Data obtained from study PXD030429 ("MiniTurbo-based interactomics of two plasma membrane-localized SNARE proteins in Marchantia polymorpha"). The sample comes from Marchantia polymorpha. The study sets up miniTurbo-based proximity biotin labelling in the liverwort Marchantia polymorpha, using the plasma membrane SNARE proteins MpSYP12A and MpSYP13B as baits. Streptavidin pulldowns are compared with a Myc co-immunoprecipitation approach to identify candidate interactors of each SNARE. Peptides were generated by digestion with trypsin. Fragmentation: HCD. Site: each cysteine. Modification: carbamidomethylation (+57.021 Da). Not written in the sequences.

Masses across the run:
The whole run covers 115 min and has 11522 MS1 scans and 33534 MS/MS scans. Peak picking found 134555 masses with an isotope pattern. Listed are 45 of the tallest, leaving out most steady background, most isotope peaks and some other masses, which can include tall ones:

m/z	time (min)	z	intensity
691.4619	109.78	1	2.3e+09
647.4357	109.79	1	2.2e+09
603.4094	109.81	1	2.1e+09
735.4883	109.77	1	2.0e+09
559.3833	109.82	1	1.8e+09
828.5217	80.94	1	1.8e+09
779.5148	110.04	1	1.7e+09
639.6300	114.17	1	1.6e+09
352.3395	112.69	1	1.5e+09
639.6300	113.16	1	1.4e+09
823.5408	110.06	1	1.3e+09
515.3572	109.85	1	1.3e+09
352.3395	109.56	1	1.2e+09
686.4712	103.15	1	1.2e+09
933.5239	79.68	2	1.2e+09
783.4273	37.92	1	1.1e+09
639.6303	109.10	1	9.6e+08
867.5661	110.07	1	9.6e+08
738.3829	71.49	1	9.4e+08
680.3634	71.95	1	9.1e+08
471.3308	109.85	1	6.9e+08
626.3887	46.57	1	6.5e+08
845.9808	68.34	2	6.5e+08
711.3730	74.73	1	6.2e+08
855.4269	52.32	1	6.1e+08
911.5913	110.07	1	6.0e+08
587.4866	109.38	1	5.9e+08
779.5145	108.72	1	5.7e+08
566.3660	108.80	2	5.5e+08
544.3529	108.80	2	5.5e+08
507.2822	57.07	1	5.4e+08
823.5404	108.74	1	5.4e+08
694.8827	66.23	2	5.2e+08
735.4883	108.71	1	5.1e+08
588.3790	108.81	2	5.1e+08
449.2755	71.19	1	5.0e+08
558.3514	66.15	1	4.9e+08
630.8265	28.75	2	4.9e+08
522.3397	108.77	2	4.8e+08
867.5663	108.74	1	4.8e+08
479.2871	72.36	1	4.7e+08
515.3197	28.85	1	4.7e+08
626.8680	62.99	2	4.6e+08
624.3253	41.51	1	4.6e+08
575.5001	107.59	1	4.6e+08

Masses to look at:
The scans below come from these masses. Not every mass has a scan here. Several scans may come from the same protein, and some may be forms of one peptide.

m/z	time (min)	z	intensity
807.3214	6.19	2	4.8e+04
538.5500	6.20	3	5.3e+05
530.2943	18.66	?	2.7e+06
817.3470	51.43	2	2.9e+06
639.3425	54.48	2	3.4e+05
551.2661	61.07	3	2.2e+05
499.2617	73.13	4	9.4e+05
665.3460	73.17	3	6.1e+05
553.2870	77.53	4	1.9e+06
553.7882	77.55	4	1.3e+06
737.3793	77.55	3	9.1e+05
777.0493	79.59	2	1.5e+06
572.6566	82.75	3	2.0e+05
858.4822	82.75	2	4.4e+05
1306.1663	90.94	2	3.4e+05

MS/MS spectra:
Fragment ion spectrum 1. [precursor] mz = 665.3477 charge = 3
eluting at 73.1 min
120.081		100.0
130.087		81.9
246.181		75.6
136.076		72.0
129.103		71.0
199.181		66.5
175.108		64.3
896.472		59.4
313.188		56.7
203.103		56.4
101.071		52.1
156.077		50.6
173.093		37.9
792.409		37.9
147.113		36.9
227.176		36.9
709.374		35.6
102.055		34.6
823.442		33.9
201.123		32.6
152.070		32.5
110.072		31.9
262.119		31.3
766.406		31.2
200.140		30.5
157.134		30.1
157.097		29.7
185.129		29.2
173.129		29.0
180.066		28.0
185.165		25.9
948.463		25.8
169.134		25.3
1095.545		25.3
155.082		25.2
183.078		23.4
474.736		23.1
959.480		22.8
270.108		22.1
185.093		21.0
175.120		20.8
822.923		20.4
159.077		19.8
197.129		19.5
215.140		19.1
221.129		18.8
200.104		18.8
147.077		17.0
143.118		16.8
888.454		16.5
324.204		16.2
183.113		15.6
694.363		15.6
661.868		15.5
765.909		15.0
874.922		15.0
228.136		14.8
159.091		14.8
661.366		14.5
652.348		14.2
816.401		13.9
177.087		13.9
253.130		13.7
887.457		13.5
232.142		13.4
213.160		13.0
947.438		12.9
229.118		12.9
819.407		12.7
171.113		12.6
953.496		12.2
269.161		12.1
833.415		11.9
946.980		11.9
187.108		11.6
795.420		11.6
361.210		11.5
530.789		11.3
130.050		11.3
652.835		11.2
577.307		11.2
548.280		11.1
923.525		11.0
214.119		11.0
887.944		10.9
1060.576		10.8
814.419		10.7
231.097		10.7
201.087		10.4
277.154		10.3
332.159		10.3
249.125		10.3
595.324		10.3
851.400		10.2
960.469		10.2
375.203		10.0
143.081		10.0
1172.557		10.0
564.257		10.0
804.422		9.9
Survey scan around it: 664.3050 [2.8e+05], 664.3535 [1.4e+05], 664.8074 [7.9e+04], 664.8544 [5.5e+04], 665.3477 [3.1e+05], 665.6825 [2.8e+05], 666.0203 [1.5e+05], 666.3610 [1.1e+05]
Ion assignments:
y1+: 147.113
y2+: 246.181
y3+: 361.210
y7+: 795.420
y8+: 923.525
y9+: 1060.576
y9++: 530.789
y10++: 595.324
y11++: 652.835
y12++: 709.374
y13++: 765.909
y14++: 822.923
y15++: 896.472
y16++: 946.980
b2+: 203.103
b5+: 577.307
b15++: 874.922
y1-H2O+: 129.103
y1-NH3+: 130.087
y14-NH3++: 814.419
y15-H2O++: 887.457
y15-NH3++: 887.944
b2-H2O+: 185.093
b3-H2O+: 332.159
a2+: 175.108
internal FNL: 375.203
immonium E: 102.055
immonium H: 110.072
immonium F: 120.081
immonium Y: 136.076
y15-NH3++ isotope: 888.454
Assignment: TTFNLLDEHKTGYLDVK
Probability correct: 0.99
Source protein: Ion transport domain-containing protein (AXG93_509s1530, A0A176W9B8)

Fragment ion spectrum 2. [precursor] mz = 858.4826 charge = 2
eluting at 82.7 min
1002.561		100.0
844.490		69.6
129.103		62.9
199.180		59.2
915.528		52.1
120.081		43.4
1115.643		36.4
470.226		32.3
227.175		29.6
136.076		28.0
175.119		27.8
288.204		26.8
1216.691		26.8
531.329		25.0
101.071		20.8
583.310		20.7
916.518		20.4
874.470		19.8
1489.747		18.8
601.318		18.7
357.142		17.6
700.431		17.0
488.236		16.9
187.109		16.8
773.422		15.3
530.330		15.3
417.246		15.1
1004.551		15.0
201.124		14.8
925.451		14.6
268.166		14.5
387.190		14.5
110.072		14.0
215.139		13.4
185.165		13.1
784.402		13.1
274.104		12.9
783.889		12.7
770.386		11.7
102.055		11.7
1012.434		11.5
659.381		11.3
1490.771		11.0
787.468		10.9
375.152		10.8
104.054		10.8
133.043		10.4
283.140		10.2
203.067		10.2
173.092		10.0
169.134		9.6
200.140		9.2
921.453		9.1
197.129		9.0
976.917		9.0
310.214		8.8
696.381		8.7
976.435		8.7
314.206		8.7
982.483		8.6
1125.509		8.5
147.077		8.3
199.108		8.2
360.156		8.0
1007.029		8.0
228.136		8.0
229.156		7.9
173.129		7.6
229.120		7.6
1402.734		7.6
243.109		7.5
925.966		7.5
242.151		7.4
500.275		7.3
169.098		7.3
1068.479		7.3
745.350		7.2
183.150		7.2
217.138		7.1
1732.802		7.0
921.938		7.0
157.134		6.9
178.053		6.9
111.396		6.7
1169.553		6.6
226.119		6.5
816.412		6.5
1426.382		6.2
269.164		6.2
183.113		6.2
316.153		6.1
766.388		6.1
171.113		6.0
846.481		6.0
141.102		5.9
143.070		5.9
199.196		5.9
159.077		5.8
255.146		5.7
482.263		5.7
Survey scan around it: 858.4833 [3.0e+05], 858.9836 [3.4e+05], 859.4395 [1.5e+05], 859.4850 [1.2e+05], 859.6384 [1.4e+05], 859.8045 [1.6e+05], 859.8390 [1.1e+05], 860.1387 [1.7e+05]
Ion assignments:
y1+: 175.119
y2+: 288.204
y3+: 417.246
y4+: 530.330
y6+: 700.431
y7+: 787.468
y8+: 844.490
y9+: 915.528
y10+: 1002.561
y11+: 1115.643
y12+: 1216.691
b2+: 227.175
b3+: 314.206
b5+: 500.275
b6+: 601.318
b5-H2O+: 482.263
b6-H2O+: 583.310
a2+: 199.180
internal SDA: 274.104
internal ISD: 316.153
internal SDAT: 375.152
internal ISDA: 387.190
immonium E: 102.055
Assignment: LISDATLSAGSGIIELR
Probability correct: 0.99
Source protein: Prohibitin (MARPO_0040s0040, A0A2R6X2L7)

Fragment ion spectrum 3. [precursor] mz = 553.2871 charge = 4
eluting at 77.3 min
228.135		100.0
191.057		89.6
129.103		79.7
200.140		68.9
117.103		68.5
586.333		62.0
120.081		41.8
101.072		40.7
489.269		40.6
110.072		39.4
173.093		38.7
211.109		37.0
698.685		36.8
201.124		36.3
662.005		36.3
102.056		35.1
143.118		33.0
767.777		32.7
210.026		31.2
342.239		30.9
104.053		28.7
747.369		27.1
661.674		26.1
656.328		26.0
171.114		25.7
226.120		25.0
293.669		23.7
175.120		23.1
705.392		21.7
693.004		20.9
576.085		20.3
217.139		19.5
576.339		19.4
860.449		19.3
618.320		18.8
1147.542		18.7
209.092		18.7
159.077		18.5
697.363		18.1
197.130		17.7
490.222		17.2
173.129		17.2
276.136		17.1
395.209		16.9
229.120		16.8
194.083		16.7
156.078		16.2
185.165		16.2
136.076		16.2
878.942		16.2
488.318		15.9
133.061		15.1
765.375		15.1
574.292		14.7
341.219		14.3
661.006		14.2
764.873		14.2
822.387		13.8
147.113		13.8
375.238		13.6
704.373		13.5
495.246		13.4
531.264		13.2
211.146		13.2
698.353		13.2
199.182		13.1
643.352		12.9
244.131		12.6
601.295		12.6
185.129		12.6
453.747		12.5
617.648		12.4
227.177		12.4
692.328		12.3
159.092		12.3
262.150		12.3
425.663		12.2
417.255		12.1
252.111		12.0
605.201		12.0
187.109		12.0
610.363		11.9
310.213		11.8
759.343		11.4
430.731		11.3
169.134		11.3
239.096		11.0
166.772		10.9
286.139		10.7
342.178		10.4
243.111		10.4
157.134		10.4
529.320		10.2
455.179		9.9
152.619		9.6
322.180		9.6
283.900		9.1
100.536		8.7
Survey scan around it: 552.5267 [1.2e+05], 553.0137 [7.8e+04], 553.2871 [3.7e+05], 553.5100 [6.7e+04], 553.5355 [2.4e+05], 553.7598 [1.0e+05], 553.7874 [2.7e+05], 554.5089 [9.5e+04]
Ion assignments:
y1+: 133.061
y4+: 490.222
y5+: 618.320
y6+: 747.369
y7+: 860.449
y7++: 430.731
y8++: 495.246
y10+: 1147.542
y10++: 574.292
y13++: 764.873
y17+++: 661.674
b2+: 228.135
b3+: 342.178
y5-NH3+: 601.295
b2-NH3+: 211.109
a2+: 200.140
internal NLL: 341.219
immonium Q: 101.072
immonium E: 102.056
immonium M: 104.053
immonium H: 110.072
y17+++ isotope: 662.005
y13++ isotope: 765.375
Assignment: VQNLLNHMLSAELEKNKDN
Probability correct: 0.99
Source protein: Ion transport domain-containing protein (AXG93_509s1530, A0A176W9B8)

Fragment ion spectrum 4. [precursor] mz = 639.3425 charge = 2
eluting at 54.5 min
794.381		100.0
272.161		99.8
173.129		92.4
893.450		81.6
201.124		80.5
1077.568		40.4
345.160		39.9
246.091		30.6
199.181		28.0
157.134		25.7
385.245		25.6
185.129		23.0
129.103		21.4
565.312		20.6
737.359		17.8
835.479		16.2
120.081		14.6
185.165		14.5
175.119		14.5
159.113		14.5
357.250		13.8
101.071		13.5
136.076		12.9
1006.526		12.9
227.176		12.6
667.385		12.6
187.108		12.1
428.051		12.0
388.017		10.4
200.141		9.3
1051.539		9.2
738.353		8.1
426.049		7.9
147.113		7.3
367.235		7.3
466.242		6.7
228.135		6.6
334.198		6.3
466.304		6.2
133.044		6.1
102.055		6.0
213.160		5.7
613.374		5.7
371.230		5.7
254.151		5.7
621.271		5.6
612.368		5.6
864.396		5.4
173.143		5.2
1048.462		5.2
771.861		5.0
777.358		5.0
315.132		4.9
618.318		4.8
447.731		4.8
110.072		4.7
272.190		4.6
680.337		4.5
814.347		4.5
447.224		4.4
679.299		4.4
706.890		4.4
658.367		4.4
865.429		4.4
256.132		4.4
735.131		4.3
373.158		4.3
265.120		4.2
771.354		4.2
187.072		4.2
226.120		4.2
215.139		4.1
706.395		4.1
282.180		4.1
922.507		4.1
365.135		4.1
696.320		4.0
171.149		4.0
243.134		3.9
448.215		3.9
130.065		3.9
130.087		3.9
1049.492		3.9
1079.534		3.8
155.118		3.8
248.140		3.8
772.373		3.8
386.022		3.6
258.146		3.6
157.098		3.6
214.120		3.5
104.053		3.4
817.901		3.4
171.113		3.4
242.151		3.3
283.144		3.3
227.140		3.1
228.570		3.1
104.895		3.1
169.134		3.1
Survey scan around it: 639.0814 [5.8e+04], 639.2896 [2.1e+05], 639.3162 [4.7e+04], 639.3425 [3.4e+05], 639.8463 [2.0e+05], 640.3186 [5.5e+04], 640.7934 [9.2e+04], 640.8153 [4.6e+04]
Ion assignments:
y1+: 175.119
y3+: 466.242
y4+: 565.312
y5+: 680.337
y6+: 737.359
y7+: 794.381
y8+: 893.450
y8++: 447.224
y9+: 1006.526
y10+: 1077.568
b2+: 201.124
b3+: 272.161
b4+: 385.245
y7-NH3+: 777.358
b3-H2O+: 254.151
b4-H2O+: 367.235
b5-H2O+: 466.304
a2+: 173.129
a4+: 357.250
internal VG-CO: 129.103
internal VG: 157.098
internal AI-CO: 157.134
internal VA: 171.113
internal AI: 185.129
internal IV-CO: 185.165
internal IV: 213.160
internal VGG: 214.120
immonium Q: 101.071
immonium Y: 136.076
Assignment: TVAIVGGDVYQR
Probability correct: 0.90
Source protein: Ion transport domain-containing protein (AXG93_509s1530, A0A176W9B8)

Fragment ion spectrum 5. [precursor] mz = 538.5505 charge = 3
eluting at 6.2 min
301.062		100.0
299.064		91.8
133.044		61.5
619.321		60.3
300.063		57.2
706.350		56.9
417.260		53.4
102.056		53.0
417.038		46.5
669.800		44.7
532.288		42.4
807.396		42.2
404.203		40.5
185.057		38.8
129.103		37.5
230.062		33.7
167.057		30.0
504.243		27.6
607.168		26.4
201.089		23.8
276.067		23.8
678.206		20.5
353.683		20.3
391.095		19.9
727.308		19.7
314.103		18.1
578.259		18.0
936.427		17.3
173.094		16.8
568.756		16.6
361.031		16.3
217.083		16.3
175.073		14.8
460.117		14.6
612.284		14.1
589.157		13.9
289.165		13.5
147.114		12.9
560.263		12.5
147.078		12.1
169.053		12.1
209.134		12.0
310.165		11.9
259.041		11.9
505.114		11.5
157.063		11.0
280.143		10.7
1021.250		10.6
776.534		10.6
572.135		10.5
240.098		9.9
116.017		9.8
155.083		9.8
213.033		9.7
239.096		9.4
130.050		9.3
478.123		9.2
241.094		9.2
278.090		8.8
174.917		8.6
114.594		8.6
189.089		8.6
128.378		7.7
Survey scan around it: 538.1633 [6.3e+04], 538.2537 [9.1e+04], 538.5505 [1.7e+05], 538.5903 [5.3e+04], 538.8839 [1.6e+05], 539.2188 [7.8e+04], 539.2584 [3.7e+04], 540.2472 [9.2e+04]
Ion assignments:
y1+: 147.114
y4+: 417.260
y4++: 209.134
y5+: 532.288
y6+: 619.321
y6++: 310.165
y7+: 706.350
y7++: 353.683
y8+: 807.396
y8++: 404.203
y10++: 504.243
y11++: 568.756
y12++: 612.284
y13++: 669.800
y14++: 727.308
b2+: 276.067
b3+: 391.095
b4+: 478.123
b5+: 607.168
b6+: 678.206
y1-H2O+: 129.103
b4-H2O+: 460.117
b5-H2O+: 589.157
a1+: 133.044
internal SS-CO: 147.078
internal SS-H2O: 157.063
internal EA-CO: 173.094
internal SS: 175.073
internal TS: 189.089
internal EA: 201.089
internal SE: 217.083
immonium E: 102.056
Assignment: CDDSEAETSSDGGRK
Probability correct: 0.99
Source protein: Ion transport domain-containing protein (AXG93_509s1530, A0A176W9B8)

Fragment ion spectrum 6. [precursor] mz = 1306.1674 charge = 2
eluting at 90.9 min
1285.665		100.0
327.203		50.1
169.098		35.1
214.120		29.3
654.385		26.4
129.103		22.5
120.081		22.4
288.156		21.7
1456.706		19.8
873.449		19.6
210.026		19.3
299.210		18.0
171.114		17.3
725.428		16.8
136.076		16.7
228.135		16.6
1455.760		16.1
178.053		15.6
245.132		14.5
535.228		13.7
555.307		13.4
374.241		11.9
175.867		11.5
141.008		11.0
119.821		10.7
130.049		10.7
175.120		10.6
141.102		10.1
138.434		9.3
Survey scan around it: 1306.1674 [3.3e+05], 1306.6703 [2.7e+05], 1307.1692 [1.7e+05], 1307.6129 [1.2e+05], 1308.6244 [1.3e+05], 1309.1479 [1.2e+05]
Ion assignments:
y3+: 374.241
y11+: 1285.665
b3+: 214.120
b4+: 327.203
b7+: 654.385
b8+: 725.428
y1-H2O+: 129.103
a4+: 299.210
internal GI: 171.114
internal NL: 228.135
Assignment: AAALVDLAEDGEGIPSEVLEQENLK with an M+1 precursor
Probability correct: 0.90
Source protein: Ion transport domain-containing protein (AXG93_509s1530, A0A176W9B8)

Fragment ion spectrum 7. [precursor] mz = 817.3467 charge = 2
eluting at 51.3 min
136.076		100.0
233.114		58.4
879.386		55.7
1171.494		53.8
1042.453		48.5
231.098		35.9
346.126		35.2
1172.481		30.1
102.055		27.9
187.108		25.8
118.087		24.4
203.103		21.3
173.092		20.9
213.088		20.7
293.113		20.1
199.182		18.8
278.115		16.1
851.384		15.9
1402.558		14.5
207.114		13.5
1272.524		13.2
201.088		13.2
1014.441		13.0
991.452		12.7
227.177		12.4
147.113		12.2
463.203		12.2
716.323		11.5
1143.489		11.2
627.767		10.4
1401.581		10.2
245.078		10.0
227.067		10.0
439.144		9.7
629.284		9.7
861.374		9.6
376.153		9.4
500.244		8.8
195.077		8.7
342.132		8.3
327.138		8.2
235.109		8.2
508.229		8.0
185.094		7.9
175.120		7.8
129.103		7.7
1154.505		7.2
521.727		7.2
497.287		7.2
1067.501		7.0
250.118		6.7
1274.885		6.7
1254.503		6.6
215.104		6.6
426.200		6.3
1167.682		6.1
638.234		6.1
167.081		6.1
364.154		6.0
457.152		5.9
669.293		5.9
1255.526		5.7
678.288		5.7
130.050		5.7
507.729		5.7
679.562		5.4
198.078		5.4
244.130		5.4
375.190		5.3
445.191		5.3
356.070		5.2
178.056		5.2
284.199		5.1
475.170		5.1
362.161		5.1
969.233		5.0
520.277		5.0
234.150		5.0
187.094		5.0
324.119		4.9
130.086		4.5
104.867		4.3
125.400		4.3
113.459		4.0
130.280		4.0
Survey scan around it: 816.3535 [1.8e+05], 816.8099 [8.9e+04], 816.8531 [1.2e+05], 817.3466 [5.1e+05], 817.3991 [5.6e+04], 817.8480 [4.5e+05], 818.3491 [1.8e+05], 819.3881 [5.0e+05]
Ion assignments:
y1+: 118.087
y2+: 233.114
y3+: 362.161
y4+: 463.203
b4+: 500.244
b5+: 629.284
b6+: 716.323
b7+: 879.386
b8+: 1042.453
b8++: 521.727
b9+: 1171.494
b10+: 1272.524
b11+: 1401.581
y2-H2O+: 215.104
y4-H2O+: 445.191
b7-H2O+: 861.374
b10-NH3+: 1255.526
b10-H2O++: 627.767
internal ET-CO: 203.103
internal ET-H2O: 213.088
internal DE-H2O: 227.067
internal ET: 231.098
internal DE: 245.078
internal YE: 293.113
internal TED: 346.126
internal ETED: 475.170
immonium E: 102.055
immonium Y: 136.076
Assignment: LDRDESYYETEDV
Probability correct: 0.99
Source protein: Uncharacterized protein (MARPO_0008s0059, A0A2R6XMF2)

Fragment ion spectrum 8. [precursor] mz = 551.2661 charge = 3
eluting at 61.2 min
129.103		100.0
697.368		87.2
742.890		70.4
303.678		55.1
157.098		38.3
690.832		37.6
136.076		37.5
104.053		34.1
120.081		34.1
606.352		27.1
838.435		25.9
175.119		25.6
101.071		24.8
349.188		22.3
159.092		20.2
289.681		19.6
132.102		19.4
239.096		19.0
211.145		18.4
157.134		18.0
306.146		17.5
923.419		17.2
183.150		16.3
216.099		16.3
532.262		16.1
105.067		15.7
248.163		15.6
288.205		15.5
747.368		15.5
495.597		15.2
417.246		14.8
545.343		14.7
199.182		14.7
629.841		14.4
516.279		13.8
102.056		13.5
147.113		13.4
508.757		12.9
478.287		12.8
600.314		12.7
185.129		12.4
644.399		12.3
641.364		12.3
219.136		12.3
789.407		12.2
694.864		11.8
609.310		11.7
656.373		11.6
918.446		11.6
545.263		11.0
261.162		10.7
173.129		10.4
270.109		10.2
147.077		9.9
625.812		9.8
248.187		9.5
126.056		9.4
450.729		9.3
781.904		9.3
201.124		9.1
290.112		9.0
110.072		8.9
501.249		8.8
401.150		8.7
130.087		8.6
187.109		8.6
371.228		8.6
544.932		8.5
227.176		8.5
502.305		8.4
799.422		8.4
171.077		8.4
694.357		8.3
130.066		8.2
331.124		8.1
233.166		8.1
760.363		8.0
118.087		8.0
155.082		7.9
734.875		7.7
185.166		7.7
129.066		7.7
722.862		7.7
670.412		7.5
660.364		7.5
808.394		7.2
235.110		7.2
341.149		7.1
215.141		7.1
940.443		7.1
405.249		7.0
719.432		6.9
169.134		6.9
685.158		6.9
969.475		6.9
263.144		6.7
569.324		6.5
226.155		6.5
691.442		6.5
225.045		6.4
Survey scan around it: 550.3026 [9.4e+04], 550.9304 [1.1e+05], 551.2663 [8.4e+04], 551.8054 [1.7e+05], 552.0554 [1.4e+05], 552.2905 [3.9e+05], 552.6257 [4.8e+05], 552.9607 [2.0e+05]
Ion assignments:
y1+: 175.119
y3+: 417.246
y5+: 660.364
y6+: 789.407
y7+: 918.446
y8++: 516.279
y9++: 609.310
b2+: 216.099
y7-H2O++: 450.729
y9-H2O++: 600.314
a1+: 101.071
parent-H2O+++: 544.932
parent-NH3+++: 545.263
immonium E: 102.056
immonium M: 104.053
immonium W: 159.092
Assignment: QSSMWIEEKDLER with an M+1 precursor
Probability correct: 0.90
Source protein: Uncharacterized protein (MARPO_0008s0059, A0A2R6XMF2)

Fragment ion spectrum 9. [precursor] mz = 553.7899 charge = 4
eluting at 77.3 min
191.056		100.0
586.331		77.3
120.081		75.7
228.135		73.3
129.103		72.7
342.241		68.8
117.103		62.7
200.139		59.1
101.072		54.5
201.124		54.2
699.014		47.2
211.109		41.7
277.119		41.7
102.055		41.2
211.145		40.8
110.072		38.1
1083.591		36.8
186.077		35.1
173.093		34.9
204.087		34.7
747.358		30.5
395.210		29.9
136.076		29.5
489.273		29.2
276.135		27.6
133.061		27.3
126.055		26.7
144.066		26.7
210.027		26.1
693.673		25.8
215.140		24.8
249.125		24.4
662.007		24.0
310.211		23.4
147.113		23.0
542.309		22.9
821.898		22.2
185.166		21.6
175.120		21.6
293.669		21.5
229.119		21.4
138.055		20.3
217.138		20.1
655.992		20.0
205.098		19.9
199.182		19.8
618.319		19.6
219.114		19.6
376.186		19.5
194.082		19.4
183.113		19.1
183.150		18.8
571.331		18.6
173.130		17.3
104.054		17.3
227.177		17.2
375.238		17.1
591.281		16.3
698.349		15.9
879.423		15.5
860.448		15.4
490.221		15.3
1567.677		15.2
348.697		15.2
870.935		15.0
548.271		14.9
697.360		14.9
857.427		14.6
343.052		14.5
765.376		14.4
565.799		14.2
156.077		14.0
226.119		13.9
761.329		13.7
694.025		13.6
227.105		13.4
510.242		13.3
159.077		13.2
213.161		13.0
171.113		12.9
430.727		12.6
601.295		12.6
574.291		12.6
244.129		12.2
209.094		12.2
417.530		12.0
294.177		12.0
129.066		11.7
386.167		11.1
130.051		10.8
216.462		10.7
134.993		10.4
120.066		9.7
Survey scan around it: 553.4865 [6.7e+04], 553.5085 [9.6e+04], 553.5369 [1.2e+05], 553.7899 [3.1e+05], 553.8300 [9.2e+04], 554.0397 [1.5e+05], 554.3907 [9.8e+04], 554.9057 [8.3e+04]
Ion assignments:
y1+: 133.061
y3+: 376.186
y4+: 490.221
y5+: 618.319
y6+: 747.358
y7+: 860.448
y7++: 430.727
y10++: 574.291
y13+++: 510.242
y14++: 821.898
y14+++: 548.271
b2+: 228.135
y5-NH3+: 601.295
b2-NH3+: 211.109
a2+: 200.139
immonium Q: 101.072
immonium E: 102.055
immonium M: 104.054
immonium H: 110.072
Assignment: VQNLLNHMLSAELEKNKDN with an M+2 precursor
Probability correct: 0.98
Source protein: Ion transport domain-containing protein (AXG93_509s1530, A0A176W9B8)

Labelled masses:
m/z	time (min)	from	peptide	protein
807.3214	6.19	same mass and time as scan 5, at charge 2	CDDSEAETSSDGGRK	Ion transport domain-containing protein (A0A176W9B8)
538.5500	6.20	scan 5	CDDSEAETSSDGGRK	Ion transport domain-containing protein (A0A176W9B8)
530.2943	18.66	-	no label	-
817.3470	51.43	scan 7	LDRDESYYETEDV	Uncharacterized protein (A0A2R6XMF2)
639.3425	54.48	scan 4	TVAIVGGDVYQR	Ion transport domain-containing protein (A0A176W9B8)
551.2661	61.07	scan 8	QSSMWIEEKDLER with an M+1 precursor	Uncharacterized protein (A0A2R6XMF2)
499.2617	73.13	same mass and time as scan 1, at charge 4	TTFNLLDEHKTGYLDVK	Ion transport domain-containing protein (A0A176W9B8)
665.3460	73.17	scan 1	TTFNLLDEHKTGYLDVK	Ion transport domain-containing protein (A0A176W9B8)
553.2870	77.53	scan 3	VQNLLNHMLSAELEKNKDN	Ion transport domain-containing protein (A0A176W9B8)
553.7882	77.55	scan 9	VQNLLNHMLSAELEKNKDN with an M+2 precursor	Ion transport domain-containing protein (A0A176W9B8)
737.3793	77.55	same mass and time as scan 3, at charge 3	VQNLLNHMLSAELEKNKDN	Ion transport domain-containing protein (A0A176W9B8)
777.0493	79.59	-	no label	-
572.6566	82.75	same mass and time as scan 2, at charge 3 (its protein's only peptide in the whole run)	LISDATLSAGSGIIELR	Prohibitin (A0A2R6X2L7) (rests on one peptide)
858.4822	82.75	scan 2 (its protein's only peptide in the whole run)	LISDATLSAGSGIIELR	Prohibitin (A0A2R6X2L7) (rests on one peptide)
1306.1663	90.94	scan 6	AAALVDLAEDGEGIPSEVLEQENLK with an M+1 precursor	Ion transport domain-containing protein (A0A176W9B8)

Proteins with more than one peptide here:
- Scans 1, 3, 4, 5, 6 and 9: 5 peptides of Ion transport domain-containing protein (AXG93_509s1530, A0A176W9B8). These scans cover residues 33-69, 341-357, 701-715 and 735-753 of its 753 residues.
- Scans 7 and 8: 2 peptides of Uncharacterized protein (MARPO_0008s0059, A0A2R6XMF2). These scans cover residues 177-189 and 211-223 of its 223 residues.